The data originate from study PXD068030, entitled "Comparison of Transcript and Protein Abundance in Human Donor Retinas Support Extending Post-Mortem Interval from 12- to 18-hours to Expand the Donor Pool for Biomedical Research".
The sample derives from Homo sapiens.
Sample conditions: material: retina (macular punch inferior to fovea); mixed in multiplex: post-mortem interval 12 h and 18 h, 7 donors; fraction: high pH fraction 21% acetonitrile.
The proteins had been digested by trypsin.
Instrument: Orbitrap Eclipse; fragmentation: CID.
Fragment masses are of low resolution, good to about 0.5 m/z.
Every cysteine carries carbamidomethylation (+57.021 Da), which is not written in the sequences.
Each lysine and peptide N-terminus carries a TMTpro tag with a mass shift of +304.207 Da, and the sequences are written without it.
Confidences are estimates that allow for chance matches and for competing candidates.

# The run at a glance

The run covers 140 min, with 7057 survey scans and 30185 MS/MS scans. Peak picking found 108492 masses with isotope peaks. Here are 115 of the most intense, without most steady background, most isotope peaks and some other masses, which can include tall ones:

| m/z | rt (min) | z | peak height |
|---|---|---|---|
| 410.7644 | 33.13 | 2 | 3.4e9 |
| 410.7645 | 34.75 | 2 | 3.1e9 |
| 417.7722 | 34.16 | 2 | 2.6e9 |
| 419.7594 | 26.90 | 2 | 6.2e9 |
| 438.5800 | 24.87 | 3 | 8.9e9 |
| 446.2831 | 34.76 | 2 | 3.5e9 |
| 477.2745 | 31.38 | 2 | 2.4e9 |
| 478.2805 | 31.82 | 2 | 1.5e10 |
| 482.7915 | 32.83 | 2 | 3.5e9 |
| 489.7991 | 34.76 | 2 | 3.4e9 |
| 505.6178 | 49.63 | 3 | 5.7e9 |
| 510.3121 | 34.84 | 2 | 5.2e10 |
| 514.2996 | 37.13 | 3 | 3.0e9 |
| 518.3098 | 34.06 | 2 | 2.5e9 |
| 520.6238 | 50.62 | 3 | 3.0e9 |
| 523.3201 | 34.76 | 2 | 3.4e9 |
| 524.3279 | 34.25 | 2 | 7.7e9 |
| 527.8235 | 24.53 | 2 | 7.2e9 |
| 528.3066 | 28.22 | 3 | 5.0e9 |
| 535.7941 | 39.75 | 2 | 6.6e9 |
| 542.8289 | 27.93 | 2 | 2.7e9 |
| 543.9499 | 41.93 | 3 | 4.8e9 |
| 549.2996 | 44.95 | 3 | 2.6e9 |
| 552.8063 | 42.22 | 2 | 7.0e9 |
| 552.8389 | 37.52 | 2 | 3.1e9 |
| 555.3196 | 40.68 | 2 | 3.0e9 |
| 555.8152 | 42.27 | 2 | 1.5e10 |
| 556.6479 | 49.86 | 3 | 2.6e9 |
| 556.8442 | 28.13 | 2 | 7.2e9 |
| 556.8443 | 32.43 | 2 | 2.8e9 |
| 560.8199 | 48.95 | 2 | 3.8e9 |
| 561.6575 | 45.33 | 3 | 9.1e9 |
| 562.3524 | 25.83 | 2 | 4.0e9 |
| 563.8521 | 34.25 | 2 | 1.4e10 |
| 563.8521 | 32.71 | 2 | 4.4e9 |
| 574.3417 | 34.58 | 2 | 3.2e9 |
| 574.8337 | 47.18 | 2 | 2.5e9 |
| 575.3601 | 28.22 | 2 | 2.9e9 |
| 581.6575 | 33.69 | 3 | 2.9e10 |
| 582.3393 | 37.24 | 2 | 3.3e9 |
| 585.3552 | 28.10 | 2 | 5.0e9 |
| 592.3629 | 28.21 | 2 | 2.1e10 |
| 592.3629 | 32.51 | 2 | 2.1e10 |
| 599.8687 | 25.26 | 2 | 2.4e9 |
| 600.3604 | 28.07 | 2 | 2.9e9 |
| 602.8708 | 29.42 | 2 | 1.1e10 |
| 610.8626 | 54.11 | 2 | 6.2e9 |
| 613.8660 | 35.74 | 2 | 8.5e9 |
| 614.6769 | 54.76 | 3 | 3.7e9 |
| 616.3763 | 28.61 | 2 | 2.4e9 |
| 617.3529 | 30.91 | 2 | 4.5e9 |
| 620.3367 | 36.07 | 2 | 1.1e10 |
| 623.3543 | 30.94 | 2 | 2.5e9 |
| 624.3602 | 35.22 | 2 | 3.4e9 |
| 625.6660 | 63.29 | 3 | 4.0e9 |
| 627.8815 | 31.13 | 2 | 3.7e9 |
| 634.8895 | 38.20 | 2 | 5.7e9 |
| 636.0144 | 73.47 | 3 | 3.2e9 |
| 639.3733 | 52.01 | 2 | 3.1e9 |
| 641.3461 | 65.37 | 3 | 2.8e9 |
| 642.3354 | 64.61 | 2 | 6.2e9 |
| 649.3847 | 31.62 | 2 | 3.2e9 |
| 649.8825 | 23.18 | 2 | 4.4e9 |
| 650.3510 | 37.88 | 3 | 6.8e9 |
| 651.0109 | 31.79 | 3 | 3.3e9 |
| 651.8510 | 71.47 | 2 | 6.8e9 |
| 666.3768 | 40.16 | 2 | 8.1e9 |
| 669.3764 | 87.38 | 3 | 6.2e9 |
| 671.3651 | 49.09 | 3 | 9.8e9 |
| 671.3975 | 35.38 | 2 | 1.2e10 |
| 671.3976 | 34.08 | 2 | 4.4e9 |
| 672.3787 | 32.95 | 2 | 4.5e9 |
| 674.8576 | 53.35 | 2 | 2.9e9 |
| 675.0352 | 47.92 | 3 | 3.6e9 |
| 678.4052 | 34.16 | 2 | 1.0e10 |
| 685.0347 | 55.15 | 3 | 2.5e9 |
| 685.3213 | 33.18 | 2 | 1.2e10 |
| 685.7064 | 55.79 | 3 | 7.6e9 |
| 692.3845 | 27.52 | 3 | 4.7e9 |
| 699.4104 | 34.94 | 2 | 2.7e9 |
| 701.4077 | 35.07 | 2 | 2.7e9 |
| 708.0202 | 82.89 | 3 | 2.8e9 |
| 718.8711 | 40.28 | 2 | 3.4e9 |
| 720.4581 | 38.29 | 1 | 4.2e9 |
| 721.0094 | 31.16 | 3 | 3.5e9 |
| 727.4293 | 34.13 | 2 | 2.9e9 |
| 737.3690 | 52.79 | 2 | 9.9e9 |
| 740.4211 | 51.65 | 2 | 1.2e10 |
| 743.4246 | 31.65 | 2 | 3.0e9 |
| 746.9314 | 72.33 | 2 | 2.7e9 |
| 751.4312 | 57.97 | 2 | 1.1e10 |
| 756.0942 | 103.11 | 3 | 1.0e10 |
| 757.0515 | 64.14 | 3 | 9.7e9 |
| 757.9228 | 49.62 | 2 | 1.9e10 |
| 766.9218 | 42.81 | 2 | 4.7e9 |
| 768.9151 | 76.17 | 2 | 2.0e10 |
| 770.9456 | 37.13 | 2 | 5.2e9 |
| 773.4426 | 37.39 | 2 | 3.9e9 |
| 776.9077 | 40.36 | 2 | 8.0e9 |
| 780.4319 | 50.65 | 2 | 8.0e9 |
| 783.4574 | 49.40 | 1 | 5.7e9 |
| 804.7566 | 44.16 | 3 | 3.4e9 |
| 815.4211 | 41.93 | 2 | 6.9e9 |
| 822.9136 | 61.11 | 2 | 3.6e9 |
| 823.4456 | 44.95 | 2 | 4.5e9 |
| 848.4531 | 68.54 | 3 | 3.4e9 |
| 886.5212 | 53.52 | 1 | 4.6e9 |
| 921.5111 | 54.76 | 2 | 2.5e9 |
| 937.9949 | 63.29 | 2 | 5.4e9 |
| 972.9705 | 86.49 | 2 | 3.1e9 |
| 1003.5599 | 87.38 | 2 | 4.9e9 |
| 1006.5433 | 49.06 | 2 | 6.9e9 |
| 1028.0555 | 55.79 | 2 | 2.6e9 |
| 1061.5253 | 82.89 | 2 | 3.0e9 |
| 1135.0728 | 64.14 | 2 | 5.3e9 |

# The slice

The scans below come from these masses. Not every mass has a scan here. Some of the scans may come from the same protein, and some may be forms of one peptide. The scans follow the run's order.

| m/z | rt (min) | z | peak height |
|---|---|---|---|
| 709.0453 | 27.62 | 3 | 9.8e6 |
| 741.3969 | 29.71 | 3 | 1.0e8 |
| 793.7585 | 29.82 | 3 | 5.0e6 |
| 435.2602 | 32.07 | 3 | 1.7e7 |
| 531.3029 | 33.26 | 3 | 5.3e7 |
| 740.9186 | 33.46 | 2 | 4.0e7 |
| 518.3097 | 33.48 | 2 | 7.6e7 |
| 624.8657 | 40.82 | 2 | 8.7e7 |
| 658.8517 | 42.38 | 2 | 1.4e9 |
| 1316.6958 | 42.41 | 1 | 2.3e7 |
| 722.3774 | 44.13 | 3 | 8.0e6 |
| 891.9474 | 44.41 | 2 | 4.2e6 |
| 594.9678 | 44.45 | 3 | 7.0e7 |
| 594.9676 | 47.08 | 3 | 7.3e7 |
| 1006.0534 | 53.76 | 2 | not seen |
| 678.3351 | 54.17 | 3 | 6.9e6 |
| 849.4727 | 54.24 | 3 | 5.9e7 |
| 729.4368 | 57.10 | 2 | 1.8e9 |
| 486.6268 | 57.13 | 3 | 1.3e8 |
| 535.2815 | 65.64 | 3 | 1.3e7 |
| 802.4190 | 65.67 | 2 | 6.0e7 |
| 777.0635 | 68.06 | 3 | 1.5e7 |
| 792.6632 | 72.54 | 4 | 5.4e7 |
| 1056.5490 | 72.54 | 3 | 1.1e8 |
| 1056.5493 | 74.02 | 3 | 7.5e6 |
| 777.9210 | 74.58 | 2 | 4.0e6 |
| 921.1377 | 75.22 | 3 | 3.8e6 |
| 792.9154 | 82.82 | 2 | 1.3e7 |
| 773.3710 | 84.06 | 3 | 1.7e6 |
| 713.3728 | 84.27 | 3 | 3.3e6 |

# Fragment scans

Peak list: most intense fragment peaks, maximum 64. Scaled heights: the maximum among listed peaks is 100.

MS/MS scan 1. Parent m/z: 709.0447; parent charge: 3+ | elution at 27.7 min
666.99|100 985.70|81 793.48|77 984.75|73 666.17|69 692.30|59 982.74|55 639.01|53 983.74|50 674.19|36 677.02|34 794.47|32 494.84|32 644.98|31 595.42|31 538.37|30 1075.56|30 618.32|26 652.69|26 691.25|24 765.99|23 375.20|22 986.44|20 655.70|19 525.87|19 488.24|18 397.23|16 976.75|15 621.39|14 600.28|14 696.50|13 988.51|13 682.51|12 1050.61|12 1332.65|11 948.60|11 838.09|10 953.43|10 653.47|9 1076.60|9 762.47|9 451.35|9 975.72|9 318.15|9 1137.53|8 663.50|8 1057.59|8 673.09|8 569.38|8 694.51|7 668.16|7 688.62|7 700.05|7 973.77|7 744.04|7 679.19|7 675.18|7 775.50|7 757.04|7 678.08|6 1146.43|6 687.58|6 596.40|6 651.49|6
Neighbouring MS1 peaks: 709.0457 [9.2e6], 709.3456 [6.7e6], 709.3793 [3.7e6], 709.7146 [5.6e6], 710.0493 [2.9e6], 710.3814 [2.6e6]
Rank 1: RTEAPESPCPTGSK 99%
Fragment assignments:
y5(2+): 397.23
y1: 451.35
b6(2+): 494.84
y7(2+): 525.87
y2: 538.37
y8(2+): 569.38
y3: 595.42
y3+i: 596.40
a3: 663.50
b9(2+): 666.99
y10(2+): 682.51
y4: 696.50
b11-18(2+): 757.04
b4: 762.47
b11(2+): 765.99
y5-18: 775.50
y5: 793.48
b13(2+): 838.09
y6: 953.43
b6: 988.51
y7: 1050.61
b7-18: 1057.59
b7: 1075.56
b7+i: 1076.60
y8: 1137.53
b9: 1332.65

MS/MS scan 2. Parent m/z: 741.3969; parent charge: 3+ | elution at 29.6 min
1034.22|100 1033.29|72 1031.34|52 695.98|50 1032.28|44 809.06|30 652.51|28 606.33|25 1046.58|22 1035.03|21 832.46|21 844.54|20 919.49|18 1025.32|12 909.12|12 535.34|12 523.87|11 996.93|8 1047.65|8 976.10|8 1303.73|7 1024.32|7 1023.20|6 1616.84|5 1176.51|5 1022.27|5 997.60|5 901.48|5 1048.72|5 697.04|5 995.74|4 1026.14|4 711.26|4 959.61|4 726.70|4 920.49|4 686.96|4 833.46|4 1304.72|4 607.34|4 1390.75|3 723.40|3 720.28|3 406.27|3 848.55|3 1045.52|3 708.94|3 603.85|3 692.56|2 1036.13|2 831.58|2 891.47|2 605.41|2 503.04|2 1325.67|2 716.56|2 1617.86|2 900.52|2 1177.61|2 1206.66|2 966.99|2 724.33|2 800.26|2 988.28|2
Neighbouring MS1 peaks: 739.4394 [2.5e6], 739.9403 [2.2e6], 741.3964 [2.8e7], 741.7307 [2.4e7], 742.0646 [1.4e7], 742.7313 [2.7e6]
Rank 1: TEAPESPCPTGSKPR 99%
Fragment assignments:
b1: 406.27
y7(2+): 523.87
b2: 535.34
y8(2+): 603.85
b3: 606.33
b3+i: 607.34
y9(2+): 652.51
y10-18(2+): 686.96
y10(2+): 695.98
b11(2+): 716.56
y12(2+): 809.06
y5-17: 831.58
b5: 832.46
b5+i: 833.46
y13(2+): 844.54
y5: 848.55
a6: 891.47
b6-18: 901.48
y14(2+): 909.12
b6: 919.49
b6+i: 920.49
b13-18(2+): 966.99
b13(2+): 976.10
y7: 1046.58
y7+i: 1047.65
b8: 1176.51
b8+i: 1177.61
y8: 1206.66
y9: 1303.73
y9+i: 1304.72
y10: 1390.75
y12: 1616.84
y12+i: 1617.86

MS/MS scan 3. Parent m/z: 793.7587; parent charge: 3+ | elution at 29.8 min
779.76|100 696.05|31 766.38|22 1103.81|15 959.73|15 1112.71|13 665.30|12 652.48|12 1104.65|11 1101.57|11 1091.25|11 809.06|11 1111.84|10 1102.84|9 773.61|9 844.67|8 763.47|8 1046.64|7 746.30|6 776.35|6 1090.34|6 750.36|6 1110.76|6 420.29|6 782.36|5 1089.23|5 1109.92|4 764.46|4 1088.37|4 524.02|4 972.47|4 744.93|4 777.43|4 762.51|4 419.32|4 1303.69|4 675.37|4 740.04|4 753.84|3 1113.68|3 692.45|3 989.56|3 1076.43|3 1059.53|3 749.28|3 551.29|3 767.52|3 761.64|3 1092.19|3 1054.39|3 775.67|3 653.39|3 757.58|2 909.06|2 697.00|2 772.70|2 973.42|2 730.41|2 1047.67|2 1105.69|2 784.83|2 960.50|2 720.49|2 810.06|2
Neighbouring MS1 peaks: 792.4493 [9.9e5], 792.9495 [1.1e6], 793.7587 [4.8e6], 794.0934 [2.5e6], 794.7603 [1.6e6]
Compared with scan 2, this peptide measures about 157.09 Da heavier. Shared peaks include scan 2's y7, y9, y9(2+), y10(2+), y12(2+), y13(2+) and y14(2+). Moved by the same mass: that scan's b2 to 692.45 (b3 here), b3 to 763.47 (b4 here), b5 to 989.56 (b6 here), b6 to 1076.43 (b7 here).
Rank 1: R(+0.98)TEAPESPCPTGSKPR 90%
Fragment assignments:
y9(2+): 652.48
b3-17: 675.37
b3: 692.45
y10(2+): 696.05
b4: 763.47
b4+i: 764.46
b11(2+): 766.38
y4-18: 773.61
y12(2+): 809.06
y13(2+): 844.67
y14(2+): 909.06
y15(2+): 959.73
b6-17: 972.47
b6-17+i: 973.42
b6: 989.56
y7: 1046.64
y7+i: 1047.67
b7-17: 1059.53
b7: 1076.43
b15(2+): 1102.84
y9: 1303.69

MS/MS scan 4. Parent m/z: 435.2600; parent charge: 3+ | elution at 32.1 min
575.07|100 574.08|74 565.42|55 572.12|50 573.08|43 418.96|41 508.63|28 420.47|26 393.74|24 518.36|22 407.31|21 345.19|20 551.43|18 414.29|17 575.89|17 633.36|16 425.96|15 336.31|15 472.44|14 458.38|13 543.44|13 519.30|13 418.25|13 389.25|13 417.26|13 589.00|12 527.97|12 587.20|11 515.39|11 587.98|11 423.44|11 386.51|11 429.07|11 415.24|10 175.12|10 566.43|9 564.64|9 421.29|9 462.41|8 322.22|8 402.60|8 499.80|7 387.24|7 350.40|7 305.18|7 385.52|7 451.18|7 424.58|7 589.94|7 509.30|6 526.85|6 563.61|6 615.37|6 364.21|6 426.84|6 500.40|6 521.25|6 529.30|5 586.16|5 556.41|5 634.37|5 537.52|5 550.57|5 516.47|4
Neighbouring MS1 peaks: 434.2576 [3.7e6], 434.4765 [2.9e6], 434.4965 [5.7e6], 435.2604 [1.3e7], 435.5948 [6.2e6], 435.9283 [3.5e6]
Rank 1: PLRDETLR 95%
Fragment assignments:
y1: 175.12
b3(2+): 336.31
y3: 389.25
b4(2+): 393.74
b5(2+): 458.38
b2: 515.39
b2+i: 516.47
y4: 518.36
b7(2+): 565.42
y5: 633.36
y5+i: 634.37

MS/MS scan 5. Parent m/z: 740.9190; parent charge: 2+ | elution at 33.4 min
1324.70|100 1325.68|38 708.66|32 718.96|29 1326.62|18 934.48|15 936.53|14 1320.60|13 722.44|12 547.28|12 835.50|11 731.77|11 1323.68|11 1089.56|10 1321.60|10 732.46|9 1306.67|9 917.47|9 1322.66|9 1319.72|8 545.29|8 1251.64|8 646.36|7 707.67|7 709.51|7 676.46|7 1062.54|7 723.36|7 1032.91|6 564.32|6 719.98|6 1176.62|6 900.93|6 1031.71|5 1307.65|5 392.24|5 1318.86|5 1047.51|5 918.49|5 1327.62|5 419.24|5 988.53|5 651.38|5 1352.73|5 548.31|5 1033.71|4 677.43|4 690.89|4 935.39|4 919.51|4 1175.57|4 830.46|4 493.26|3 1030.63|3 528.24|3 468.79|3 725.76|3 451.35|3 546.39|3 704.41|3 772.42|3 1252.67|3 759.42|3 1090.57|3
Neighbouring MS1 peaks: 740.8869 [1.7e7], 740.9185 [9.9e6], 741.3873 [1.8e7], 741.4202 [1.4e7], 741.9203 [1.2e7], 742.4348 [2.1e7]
Rank 1: STASAITPSVSR 99%
Fragment assignments:
b1: 392.24
b2: 493.26
y5-17: 528.24
y5: 545.29
b3-17: 547.28
b3-17+i: 548.31
b3: 564.32
y6: 646.36
b4: 651.38
b5-18: 704.41
b5: 722.44
b5+i: 723.36
p-18(2+): 731.77
y7: 759.42
y8: 830.46
b6: 835.50
y9: 917.47
b7: 936.53
y10: 988.53
y11: 1089.56
y11+i: 1090.57
b11: 1306.67
b11+i: 1307.65

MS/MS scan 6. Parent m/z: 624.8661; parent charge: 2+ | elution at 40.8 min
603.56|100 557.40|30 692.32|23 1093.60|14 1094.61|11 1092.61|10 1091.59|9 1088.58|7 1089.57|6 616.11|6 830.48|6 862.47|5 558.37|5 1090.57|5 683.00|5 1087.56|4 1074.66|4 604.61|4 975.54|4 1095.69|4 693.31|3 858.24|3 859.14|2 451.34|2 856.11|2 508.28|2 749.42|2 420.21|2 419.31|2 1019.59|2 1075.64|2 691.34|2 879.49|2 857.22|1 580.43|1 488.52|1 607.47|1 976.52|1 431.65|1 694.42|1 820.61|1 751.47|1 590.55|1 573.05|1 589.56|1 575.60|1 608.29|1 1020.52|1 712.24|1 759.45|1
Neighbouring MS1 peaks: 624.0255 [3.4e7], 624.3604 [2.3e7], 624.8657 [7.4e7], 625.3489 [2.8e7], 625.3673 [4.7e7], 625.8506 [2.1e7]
Rank 1: NASDGLLVR 99%
Fragment assignments:
y5: 557.40
y5+i: 558.37
b4: 692.32
b4+i: 693.31
y8: 830.48
b6: 862.47
b7: 975.54
b7+i: 976.52
b8: 1074.66
b8+i: 1075.64

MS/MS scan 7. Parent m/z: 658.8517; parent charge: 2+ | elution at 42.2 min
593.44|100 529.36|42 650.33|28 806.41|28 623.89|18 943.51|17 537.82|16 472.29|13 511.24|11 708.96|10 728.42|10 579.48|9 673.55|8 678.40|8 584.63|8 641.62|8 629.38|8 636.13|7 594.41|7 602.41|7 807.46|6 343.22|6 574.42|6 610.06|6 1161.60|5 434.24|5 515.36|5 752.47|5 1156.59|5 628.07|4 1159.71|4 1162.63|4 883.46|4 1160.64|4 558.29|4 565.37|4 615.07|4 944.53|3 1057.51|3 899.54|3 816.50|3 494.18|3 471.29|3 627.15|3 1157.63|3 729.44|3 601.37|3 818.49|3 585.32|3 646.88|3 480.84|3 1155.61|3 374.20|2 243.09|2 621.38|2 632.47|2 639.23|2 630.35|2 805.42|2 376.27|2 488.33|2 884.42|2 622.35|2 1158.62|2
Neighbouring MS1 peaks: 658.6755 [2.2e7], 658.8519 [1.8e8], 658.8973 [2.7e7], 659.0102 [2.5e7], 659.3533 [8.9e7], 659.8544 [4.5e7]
Rank 1: EMLQHNQL 99%
Fragment assignments:
y2-17: 243.09
y3: 374.20
b1: 434.24
b5(2+): 472.29
y4-17: 494.18
y4: 511.24
b6(2+): 529.36
b2: 565.37
b7(2+): 593.44
y5: 639.23
b3: 678.40
y6: 752.47
b4: 806.41
b4+i: 807.46
y7: 883.46
y7+i: 884.42
b5: 943.51
b5+i: 944.53
b6: 1057.51

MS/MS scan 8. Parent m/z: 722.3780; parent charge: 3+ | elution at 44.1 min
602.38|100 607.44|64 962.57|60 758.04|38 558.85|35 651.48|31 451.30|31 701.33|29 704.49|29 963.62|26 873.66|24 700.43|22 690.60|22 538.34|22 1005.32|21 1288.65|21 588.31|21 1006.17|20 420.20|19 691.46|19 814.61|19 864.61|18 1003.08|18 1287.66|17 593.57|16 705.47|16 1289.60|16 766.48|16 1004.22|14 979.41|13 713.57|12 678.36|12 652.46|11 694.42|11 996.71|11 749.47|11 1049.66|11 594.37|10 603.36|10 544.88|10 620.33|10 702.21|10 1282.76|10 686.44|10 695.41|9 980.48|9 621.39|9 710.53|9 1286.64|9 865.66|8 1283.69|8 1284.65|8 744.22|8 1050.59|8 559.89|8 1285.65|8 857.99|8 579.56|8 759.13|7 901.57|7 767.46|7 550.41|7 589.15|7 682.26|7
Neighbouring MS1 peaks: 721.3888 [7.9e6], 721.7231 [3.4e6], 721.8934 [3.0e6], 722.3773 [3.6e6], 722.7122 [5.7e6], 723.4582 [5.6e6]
Rank 1: N(+0.98)GVNCEHSPVDLSK 95%
Fragment assignments:
b1: 420.20
y1: 451.30
y2: 538.34
b7(2+): 558.85
b8(2+): 602.38
y3: 651.48
y3+i: 652.46
b10(2+): 700.43
y4-17 or b11-17(2+): 749.47
b11(2+): 758.04
y4: 766.48
y4+i: 767.46
b12(2+): 814.61
b13(2+): 857.99
y13-18(2+): 864.61
y13(2+): 873.66
y6: 962.57
y6+i: 963.62
b6: 979.41
b6+i: 980.48
y7: 1049.66
y7+i: 1050.59

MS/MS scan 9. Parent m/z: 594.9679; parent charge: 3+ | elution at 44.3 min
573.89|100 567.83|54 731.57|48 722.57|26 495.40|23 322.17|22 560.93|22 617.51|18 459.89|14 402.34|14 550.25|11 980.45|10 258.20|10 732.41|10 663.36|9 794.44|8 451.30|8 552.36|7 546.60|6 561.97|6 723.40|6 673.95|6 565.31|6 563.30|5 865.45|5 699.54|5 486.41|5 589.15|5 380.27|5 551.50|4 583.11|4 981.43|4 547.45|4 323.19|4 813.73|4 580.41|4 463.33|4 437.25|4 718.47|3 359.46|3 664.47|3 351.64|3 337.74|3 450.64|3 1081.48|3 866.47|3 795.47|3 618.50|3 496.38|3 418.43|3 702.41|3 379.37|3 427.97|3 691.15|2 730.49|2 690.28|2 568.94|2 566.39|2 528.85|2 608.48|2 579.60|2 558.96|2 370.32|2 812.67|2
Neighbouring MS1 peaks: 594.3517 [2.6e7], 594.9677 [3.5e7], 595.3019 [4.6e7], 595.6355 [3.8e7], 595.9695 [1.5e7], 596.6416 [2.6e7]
Rank 1: IM(+15.99)HTDAMIIDM(+15.99)R 99%
Fragment assignments:
y2: 322.17
b4(2+): 402.34
b1: 418.43
y3: 437.25
b5(2+): 459.89
b6(2+): 495.40
y4: 550.25
b7(2+): 560.93
b2: 565.31
b2+i: 566.39
b8(2+): 617.51
y5: 663.36
y5+i: 664.47
b9(2+): 673.95
b3: 702.41
b10-18(2+): 722.57
b10(2+): 731.57
y6: 794.44
y6+i: 795.47
y7: 865.45
y7+i: 866.47
y8: 980.45
y8+i: 981.43
y9: 1081.48

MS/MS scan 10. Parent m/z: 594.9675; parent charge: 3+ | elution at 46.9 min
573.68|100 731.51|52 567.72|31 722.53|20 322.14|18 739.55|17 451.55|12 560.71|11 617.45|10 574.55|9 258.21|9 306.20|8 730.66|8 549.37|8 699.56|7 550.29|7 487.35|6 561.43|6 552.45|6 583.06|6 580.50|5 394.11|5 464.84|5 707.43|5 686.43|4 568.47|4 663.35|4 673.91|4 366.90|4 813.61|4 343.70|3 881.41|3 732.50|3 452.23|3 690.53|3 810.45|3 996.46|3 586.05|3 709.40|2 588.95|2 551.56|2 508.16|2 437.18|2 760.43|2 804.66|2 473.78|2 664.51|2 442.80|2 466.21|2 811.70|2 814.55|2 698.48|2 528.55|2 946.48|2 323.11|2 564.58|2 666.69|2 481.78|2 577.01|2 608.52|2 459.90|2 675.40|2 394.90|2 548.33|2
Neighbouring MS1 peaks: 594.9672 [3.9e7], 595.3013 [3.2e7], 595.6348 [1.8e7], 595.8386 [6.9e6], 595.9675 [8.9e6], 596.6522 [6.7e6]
Same precursor as scan 9, but 3 min later. A modification may sit on another residue here, which would move the fragments between the two sites. The peaks in common include scan 9's b7(2+), b8(2+), b9(2+), b10(2+), y2, y3 and y5.
Rank 1: IMHTDAM(+15.99)IIDM(+15.99)R 99%
Fragment assignments:
y2: 322.14
y3: 437.18
b5(2+): 451.55
b6(2+): 487.35
b7(2+): 560.71
b8(2+): 617.45
y5: 663.35
y5+i: 664.51
b9(2+): 673.91
b3: 686.43
b10-18(2+): 722.53
b10(2+): 731.51
y6: 810.45
y7: 881.41
y8: 996.46

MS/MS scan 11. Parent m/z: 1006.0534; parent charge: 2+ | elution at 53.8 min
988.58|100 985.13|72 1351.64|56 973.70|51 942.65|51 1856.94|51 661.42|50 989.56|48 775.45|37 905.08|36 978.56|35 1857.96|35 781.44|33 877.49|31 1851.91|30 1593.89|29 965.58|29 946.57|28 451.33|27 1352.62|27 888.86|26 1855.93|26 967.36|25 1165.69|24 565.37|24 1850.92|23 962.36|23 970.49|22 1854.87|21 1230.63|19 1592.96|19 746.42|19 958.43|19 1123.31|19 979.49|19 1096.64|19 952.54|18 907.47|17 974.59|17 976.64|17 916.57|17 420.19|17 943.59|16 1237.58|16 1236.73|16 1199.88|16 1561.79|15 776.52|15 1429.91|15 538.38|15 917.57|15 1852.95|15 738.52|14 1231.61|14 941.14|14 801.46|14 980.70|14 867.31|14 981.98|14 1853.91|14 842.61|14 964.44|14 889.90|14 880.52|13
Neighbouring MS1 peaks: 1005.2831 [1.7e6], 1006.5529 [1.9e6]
Rank 1: DGQAVLENVSEGGK 90%
Fragment assignments:
b1: 420.19
y1: 451.33
y3: 565.37
b5: 775.45
b5+i: 776.52
y5: 781.44
y6: 880.52
y7-18: 976.64
b9: 1230.63
b9+i: 1231.61
y9: 1236.73

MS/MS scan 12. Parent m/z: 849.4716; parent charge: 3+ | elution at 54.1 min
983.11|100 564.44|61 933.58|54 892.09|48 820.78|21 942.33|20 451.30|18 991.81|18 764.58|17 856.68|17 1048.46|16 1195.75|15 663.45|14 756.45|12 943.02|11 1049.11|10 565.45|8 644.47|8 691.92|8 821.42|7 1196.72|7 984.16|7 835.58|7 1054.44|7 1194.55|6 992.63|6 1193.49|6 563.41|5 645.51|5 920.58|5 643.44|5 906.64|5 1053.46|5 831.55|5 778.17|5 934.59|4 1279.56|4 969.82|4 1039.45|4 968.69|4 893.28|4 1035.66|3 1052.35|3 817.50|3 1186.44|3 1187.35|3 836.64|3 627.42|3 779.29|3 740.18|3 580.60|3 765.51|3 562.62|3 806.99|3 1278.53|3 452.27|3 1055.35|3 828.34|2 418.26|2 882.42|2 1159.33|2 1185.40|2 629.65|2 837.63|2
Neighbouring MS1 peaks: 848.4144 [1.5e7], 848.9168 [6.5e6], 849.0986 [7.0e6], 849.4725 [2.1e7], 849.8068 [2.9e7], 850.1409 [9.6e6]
Rank 1: KEEEEEEEAATVIK 99%
Fragment assignments:
y1: 451.30
y1+i: 452.27
y2: 564.44
y2+i: 565.45
b5(2+): 627.42
y3: 663.45
b6(2+): 691.92
b7(2+): 756.45
y4: 764.58
y4+i: 765.51
b8(2+): 820.78
y5: 835.58
y5+i: 836.64
b9(2+): 856.68
b10(2+): 892.09
y6: 906.64
b11-18(2+): 933.58
b11(2+): 942.33
b12-18(2+): 983.11
b12(2+): 991.81
y7: 1035.66
b13(2+): 1048.46

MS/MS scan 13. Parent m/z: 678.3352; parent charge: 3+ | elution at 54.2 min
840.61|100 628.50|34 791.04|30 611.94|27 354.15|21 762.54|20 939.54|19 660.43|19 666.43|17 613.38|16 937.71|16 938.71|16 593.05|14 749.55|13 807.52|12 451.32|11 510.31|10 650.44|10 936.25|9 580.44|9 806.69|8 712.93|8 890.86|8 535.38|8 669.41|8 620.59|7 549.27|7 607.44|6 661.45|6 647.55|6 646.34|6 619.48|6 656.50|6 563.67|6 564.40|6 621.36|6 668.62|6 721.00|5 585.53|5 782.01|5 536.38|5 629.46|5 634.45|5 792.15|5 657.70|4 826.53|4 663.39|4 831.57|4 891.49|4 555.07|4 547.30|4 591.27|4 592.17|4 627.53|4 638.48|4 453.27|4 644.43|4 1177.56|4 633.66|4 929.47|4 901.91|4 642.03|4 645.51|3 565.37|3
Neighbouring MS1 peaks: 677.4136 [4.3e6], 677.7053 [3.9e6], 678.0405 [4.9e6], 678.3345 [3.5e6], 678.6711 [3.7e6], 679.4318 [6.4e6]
Rank 1: SVGASDGSSWEGVGVTPH 90%
Fragment assignments:
y3: 354.15
y4: 453.27
y5: 510.31
b4: 619.48
y7: 666.43
b12(2+): 712.93
b13(2+): 762.54
b14(2+): 791.04
b15(2+): 840.61
b17(2+): 939.54

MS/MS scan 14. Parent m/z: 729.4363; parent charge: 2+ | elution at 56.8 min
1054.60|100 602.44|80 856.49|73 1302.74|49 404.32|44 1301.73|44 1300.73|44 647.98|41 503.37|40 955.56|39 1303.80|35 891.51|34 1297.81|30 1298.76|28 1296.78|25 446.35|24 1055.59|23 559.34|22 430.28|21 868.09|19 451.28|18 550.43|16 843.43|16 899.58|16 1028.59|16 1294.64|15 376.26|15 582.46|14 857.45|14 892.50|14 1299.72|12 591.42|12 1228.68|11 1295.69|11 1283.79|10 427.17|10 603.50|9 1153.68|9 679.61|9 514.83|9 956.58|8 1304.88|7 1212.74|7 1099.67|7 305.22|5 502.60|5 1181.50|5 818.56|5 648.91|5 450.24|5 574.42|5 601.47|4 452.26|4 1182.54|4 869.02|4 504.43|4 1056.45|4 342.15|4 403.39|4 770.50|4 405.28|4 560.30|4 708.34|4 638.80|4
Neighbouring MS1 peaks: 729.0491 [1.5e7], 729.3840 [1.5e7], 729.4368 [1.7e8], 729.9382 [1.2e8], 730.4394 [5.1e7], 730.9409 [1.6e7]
Rank 1: VVVPAEEALAR 99%
Fragment assignments:
y3-17: 342.15
a1: 376.26
b1: 404.32
b1+i: 405.28
y4: 430.28
b2: 503.37
b2+i: 504.43
y5: 559.34
y5+i: 560.30
a3: 574.42
b3: 602.44
b3+i: 603.50
b5: 770.50
y8: 856.49
y8+i: 857.45
b6: 899.58
y9: 955.56
y9+i: 956.58
b7: 1028.59
y10: 1054.60
y10+i: 1055.59
b8: 1099.67
b9: 1212.74
b10: 1283.79

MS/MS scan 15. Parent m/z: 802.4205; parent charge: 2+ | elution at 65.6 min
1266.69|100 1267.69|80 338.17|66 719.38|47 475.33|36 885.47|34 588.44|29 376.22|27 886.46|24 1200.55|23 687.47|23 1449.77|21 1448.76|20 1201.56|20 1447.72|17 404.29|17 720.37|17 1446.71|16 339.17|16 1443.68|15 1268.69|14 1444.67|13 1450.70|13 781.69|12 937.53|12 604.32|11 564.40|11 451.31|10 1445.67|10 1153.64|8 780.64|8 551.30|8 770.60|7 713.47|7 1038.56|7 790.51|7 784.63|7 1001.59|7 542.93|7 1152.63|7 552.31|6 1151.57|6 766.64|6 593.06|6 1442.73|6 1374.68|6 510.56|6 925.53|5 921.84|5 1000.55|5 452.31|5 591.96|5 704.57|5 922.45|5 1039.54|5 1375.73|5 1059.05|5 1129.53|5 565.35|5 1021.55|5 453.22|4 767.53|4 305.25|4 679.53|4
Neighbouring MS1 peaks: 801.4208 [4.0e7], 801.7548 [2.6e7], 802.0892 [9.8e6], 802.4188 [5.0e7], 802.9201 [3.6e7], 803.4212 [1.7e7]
Rank 1: VAEDAFTLDYR 99%
Fragment assignments:
y2: 338.17
a1: 376.22
b1: 404.29
y3: 453.22
b2: 475.33
b3: 604.32
b4: 719.38
b4+i: 720.37
b5: 790.51
y7: 885.47
y7+i: 886.46
b6: 937.53
y8: 1000.55
b7-17: 1021.55
b7: 1038.56
b7+i: 1039.54
y9: 1129.53
b8: 1151.57
y10: 1200.55
y10+i: 1201.56
b9: 1266.69
b9+i: 1267.69

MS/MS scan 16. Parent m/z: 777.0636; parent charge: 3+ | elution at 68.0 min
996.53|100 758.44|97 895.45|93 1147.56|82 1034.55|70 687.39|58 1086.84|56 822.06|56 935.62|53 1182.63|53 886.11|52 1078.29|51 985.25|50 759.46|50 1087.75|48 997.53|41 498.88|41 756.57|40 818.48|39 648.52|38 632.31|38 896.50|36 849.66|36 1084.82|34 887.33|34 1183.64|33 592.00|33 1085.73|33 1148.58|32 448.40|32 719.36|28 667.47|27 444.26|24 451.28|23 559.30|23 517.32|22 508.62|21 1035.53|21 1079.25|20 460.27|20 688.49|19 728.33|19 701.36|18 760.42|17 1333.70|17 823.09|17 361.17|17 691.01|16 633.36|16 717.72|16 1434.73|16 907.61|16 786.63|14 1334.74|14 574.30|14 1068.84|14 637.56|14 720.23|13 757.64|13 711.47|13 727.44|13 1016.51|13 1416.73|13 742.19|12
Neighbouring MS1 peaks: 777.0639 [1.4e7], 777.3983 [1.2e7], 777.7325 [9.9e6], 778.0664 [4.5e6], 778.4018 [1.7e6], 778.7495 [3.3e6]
Rank 1: PDDSVSELWTHAQVVGER 99%
Fragment assignments:
y3: 361.17
y8(2+): 448.40
y4: 460.27
y9(2+): 498.88
b2: 517.32
y5: 559.30
b8(2+): 574.30
y10(2+): 592.00
b3: 632.31
b3+i: 633.36
y11(2+): 648.52
b9(2+): 667.47
y6: 687.39
y6+i: 688.49
b4-18: 701.36
b10(2+): 717.72
b4: 719.36
b4+i: 720.23
y13(2+): 756.57
y7: 758.44
y7+i: 759.46
b11(2+): 786.63
b5: 818.48
b12(2+): 822.06
y15(2+): 849.66
b13(2+): 886.11
y8: 895.45
y8+i: 896.50
b14(2+): 935.62
b15(2+): 985.25
y9: 996.53
y9+i: 997.53
b7-18: 1016.51
b7: 1034.55
b7+i: 1035.53
b17(2+): 1078.29
b8: 1147.56
b8+i: 1148.58
y10: 1182.63
y10+i: 1183.64
b9: 1333.70
b9+i: 1334.74
b10-18: 1416.73
b10: 1434.73

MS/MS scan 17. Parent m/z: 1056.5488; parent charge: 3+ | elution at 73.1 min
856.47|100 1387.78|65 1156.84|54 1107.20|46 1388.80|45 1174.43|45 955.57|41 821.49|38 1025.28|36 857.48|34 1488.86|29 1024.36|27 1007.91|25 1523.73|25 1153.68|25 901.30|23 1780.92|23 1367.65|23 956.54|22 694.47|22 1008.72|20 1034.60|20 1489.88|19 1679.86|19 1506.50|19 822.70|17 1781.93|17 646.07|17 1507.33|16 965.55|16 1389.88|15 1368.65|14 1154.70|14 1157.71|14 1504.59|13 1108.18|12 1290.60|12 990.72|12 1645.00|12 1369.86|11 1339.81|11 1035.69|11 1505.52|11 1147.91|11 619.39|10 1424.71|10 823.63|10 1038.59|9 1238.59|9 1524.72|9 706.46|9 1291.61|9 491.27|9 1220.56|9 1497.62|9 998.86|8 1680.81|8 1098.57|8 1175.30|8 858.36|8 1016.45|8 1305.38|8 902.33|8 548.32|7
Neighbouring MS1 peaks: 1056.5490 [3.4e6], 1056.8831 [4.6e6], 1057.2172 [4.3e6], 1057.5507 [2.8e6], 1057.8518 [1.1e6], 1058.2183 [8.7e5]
Relative to scan 13, the neutral mass is about 1134.64 Da heavier. Recurring here: that scan's b4. Moved by the same mass: that scan's y3 to 1488.86 (y14 here), y5 to 1645.00 (y16 here).
Rank 1: SVGASDGSSWEGVGVTPHVVVPAEEALAR 99%
Fragment assignments:
b2: 491.27
b3: 548.32
b4: 619.39
y12(2+): 646.07
y13(2+): 694.47
b5: 706.46
b6: 821.49
y8: 856.47
y8+i: 857.48
y18(2+): 901.30
y9: 955.57
y9+i: 956.54
b8 or y19(2+): 965.55
b18(2+): 1007.91
b9-18: 1034.60
b9-18+i: 1035.69
b20(2+): 1107.20
y11: 1153.68
y11+i: 1154.70
b21(2+): 1156.84
y23(2+): 1174.43
b10-18: 1220.56
b10: 1238.59
y12: 1290.60
y12+i: 1291.61
b24(2+): 1305.38
b11: 1367.65
b11+i: 1368.65
y13: 1387.78
b12: 1424.71
y14: 1488.86
y14+i: 1489.88
b28(2+): 1497.62
b13: 1523.73
b13+i: 1524.72
y16: 1645.00
b15: 1679.86
b15+i: 1680.81
b16: 1780.92
b16+i: 1781.93

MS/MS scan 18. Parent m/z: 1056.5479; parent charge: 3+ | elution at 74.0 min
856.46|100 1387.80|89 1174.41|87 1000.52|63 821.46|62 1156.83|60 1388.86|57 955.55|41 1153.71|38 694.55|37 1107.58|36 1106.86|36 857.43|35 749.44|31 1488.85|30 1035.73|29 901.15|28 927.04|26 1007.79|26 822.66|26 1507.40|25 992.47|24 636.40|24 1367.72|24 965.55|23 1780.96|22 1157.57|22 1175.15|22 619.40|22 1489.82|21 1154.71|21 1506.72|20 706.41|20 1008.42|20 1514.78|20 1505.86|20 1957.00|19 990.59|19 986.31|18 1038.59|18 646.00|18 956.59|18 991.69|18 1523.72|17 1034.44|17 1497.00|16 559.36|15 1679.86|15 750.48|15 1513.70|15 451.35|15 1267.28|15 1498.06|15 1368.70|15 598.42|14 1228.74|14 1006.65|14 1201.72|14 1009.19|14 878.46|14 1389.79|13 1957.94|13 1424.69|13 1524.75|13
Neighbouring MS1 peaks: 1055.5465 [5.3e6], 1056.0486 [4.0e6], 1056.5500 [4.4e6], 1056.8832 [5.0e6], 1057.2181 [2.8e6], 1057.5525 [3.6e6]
Same precursor as scan 17. Recurring here: that scan's y9, y11, y12(2+), y13, y13(2+), y14, y18(2+) and y23(2+).
Rank 1: SVGASDGSSWEGVGVTPHVVVPAEEALAR 99%
Fragment assignments:
y5: 559.36
b4: 619.40
y12(2+): 646.00
y13(2+): 694.55
b5: 706.41
b6: 821.46
y8: 856.46
y8+i: 857.43
b7: 878.46
y18(2+): 901.15
y9: 955.55
y9+i: 956.59
b8 or y19(2+): 965.55
b18(2+): 1008.42
b9-18: 1034.44
b20(2+): 1106.86
y11: 1153.71
y11+i: 1154.71
b21(2+): 1156.83
y23(2+): 1174.41
b11: 1367.72
b11+i: 1368.70
y13: 1387.80
b12: 1424.69
y14: 1488.85
y14+i: 1489.82
b13: 1523.72
b13+i: 1524.75
b15: 1679.86
b16: 1780.96

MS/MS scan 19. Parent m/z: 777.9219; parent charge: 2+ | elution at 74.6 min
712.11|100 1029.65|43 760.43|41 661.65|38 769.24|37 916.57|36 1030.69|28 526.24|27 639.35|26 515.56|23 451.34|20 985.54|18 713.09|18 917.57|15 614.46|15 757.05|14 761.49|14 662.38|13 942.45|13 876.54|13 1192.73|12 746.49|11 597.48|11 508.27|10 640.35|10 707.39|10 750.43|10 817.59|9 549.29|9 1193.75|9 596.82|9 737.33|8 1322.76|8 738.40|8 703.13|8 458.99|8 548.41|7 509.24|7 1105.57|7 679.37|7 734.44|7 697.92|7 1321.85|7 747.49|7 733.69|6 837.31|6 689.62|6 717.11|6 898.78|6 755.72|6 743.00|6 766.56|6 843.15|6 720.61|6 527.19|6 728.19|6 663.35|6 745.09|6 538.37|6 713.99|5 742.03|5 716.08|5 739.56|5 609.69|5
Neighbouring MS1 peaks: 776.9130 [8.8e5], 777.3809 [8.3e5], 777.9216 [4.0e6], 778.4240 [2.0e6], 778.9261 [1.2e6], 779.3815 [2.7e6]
Rank 1: QELAAVIYETN 99%
Fragment assignments:
y4-18: 508.27
y4: 526.24
y4+i: 527.19
y5: 639.35
y5+i: 640.35
b4: 746.49
b4+i: 747.49
p-18(2+): 769.24
b5: 817.59
b6: 916.57
b6+i: 917.57
b7: 1029.65
b7+i: 1030.69
y10-17: 1105.57
b8: 1192.73
b8+i: 1193.75
b9: 1321.85

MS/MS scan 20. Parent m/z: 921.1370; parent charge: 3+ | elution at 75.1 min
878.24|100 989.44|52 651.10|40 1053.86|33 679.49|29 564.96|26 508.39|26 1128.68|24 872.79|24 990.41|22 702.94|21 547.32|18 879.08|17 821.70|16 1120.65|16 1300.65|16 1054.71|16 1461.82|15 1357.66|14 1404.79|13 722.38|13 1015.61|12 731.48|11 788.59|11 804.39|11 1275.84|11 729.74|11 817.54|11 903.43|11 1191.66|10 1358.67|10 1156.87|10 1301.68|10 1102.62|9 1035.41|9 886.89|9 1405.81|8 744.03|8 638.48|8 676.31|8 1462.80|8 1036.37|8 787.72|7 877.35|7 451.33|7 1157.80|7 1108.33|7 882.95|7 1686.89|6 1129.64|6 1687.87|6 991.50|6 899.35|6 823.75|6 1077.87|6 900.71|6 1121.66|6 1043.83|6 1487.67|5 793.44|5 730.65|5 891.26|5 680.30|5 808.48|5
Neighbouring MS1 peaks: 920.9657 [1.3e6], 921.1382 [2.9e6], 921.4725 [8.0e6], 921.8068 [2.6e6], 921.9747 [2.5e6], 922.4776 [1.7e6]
Rank 1: ELPGSQVIFEGPTLGQQEDQER 99%
Fragment assignments:
b7(2+): 508.39
y4: 547.32
b8(2+): 564.96
b9(2+): 638.48
y11(2+): 651.10
y5: 676.31
y12(2+): 679.49
b10(2+): 702.94
b11-18(2+): 722.38
b11(2+): 731.48
y13(2+): 744.03
b5: 788.59
y6: 804.39
y14-18(2+): 808.48
y14(2+): 817.54
b13-18(2+): 821.70
b14-18(2+): 878.24
b14(2+): 886.89
y8: 989.44
y8+i: 990.41
b7: 1015.61
b17(2+): 1043.83
y9: 1102.62
b8: 1128.68
b8+i: 1129.64
b19-18(2+): 1156.87
b9: 1275.84
y11: 1300.65
y11+i: 1301.68
y12: 1357.66
y12+i: 1358.67
b10: 1404.79
b10+i: 1405.81
b11: 1461.82
b11+i: 1462.80

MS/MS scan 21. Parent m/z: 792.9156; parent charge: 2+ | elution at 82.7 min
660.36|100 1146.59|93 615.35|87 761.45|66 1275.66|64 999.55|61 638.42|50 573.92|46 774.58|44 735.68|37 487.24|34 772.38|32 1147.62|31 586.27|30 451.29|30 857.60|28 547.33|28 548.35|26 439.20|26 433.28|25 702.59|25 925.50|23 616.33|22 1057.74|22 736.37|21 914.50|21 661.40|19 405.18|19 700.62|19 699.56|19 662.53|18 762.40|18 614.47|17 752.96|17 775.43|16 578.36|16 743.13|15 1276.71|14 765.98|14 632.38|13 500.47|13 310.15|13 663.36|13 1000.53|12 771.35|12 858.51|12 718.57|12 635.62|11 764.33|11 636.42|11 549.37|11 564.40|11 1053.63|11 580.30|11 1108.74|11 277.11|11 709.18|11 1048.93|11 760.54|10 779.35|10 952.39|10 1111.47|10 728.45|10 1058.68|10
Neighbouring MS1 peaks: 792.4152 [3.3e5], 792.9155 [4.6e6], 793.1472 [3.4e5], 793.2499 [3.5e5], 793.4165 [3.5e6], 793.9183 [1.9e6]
Rank 1: QNLEPLFEQY 99%
Fragment assignments:
y2: 310.15
a1: 405.18
b1: 433.28
y3: 439.20
b2: 547.33
y4: 586.27
a3: 632.38
b3: 660.36
b3+i: 661.40
a4: 761.45
b4-18: 771.35
b4-17: 772.38
y6-17: 779.35
y7: 925.50
b6: 999.55
b6+i: 1000.53
b7: 1146.59
b7+i: 1147.62
b8: 1275.66
b8+i: 1276.71

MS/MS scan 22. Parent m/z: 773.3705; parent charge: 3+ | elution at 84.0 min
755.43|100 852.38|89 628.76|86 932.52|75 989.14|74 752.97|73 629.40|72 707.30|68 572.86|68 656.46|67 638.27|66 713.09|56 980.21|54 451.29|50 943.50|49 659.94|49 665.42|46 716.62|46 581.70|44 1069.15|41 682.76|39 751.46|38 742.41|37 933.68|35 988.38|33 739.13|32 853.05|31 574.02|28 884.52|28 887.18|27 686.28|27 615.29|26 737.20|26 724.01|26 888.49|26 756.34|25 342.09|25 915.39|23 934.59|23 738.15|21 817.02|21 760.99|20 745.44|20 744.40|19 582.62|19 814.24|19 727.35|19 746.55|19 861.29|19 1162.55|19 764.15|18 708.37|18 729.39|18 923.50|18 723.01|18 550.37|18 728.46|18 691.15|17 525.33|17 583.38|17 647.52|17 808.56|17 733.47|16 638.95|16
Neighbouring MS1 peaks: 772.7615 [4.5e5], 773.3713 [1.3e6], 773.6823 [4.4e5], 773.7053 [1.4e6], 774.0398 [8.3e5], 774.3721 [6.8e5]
Rank 1: LENEGDSLLQTQACLCY 90%
Fragment assignments:
y2: 342.09
b8-18(2+): 572.86
b8(2+): 581.70
y4: 615.29
b9-18(2+): 629.40
b9(2+): 638.27
y5: 686.28
b11(2+): 752.97
y6: 814.24
b12(2+): 817.02
b13(2+): 852.38
y7: 915.39
b14-18(2+): 923.50
b14(2+): 932.52
b15-18(2+): 980.21
b15(2+): 989.14
b16(2+): 1069.15
b8: 1162.55

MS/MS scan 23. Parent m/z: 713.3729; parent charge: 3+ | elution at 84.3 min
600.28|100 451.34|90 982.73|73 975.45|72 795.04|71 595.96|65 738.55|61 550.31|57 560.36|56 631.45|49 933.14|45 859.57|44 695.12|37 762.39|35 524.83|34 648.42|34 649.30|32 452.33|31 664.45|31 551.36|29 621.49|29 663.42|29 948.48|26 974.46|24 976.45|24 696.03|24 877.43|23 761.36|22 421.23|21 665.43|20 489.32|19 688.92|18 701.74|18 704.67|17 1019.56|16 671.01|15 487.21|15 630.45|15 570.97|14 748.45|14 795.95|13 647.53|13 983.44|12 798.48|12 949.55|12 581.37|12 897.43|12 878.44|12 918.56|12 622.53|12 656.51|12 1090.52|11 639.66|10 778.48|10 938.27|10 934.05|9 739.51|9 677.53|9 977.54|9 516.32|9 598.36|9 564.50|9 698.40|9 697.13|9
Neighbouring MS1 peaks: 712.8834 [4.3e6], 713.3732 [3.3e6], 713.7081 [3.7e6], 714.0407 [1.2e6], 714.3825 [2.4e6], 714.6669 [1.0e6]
Rank 1: LSDNNEAAAADVLEFVR 90%
Fragment assignments:
y3: 421.23
y4: 550.31
b8(2+): 560.36
y11(2+): 581.37
b9(2+): 595.96
b10(2+): 631.45
y5: 663.42
b11(2+): 688.92
b12(2+): 738.55
y6: 762.39
b13(2+): 795.04
b14(2+): 859.57
y7: 877.43
y7+i: 878.44
b15(2+): 933.14
y8: 948.48
y8+i: 949.55
b16(2+): 982.73
y9: 1019.56
y10: 1090.52

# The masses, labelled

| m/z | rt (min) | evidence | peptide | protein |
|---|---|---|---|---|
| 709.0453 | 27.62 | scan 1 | RTEAPESPCPTGSK | TULP1 |
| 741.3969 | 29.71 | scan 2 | TEAPESPCPTGSKPR | TULP1 |
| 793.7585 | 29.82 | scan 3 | R(+0.98)TEAPESPCPTGSKPR | TULP1 |
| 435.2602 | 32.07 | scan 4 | PLRDETLR | TULP1 |
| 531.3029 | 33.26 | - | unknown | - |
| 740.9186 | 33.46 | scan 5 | STASAITPSVSR | KRT5 (or a close relative), a contaminant |
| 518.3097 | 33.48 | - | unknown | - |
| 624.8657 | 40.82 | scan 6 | NASDGLLVR | TULP1 |
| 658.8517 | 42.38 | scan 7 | EMLQHNQL | RBP3 |
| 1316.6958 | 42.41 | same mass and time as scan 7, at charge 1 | EMLQHNQL | RBP3 |
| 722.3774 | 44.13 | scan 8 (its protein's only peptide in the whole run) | N(+0.98)GVNCEHSPVDLSK | SLC4A8 (rests on one peptide) |
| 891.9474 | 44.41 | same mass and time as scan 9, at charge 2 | IM(+15.99)HTDAMIIDM(+15.99)R | RBP3 |
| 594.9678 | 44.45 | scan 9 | IM(+15.99)HTDAMIIDM(+15.99)R | RBP3 |
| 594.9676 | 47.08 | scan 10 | IMHTDAM(+15.99)IIDM(+15.99)R | RBP3 |
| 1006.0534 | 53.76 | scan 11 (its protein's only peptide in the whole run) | DGQAVLENVSEGGK | RENBP (rests on one peptide) |
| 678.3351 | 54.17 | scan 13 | SVGASDGSSWEGVGVTPH | RBP3 |
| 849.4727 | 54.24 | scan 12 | KEEEEEEEAATVIK | TULP1 |
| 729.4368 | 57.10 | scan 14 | VVVPAEEALAR | RBP3 |
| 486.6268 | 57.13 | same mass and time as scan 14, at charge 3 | VVVPAEEALAR | RBP3 |
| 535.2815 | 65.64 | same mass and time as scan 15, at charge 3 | VAEDAFTLDYR | TULP1 |
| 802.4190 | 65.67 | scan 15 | VAEDAFTLDYR | TULP1 |
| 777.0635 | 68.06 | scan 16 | PDDSVSELWTHAQVVGER | RBP3 |
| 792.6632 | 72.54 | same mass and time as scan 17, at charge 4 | SVGASDGSSWEGVGVTPHVVVPAEEALAR | RBP3 |
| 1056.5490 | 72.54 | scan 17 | SVGASDGSSWEGVGVTPHVVVPAEEALAR | RBP3 |
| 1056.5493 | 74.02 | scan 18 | SVGASDGSSWEGVGVTPHVVVPAEEALAR | RBP3 |
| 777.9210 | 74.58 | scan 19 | QELAAVIYETN | TULP1 |
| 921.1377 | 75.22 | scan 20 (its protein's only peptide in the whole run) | ELPGSQVIFEGPTLGQQEDQER | SLC13A5 (rests on one peptide) |
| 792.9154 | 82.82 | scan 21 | QNLEPLFEQY | KRT5 (or a close relative), a contaminant |
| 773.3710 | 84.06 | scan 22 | LENEGDSLLQTQACLCY | SEC31A |
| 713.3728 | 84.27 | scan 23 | LSDNNEAAAADVLEFVR | COPB1 |

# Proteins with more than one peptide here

- Scans 1, 2, 3, 4, 6, 12, 15 and 19: 8 peptides of Tubby-related protein 1 (TULP1, O00294). These scans cover residues 2-9, 45-60, 247-260, 401-411, 441-449 and 509-519 of its 542 residues.
- Scans 5 and 21: 2 peptides of Keratin, type II cytoskeletal 5 (KRT5, P13647), a common contaminant. These scans cover residues 18-29 and 213-222 of its 590 residues. 1 of the peptides could also come from a close relative.
- Scans 7, 9, 10, 13, 14, 16, 17 and 18: 6 peptides of Retinol-binding protein 3 (RBP3, P10745). These scans cover residues 1071-1082, 1115-1132, 1197-1225 and 1228-1235 of its 1247 residues.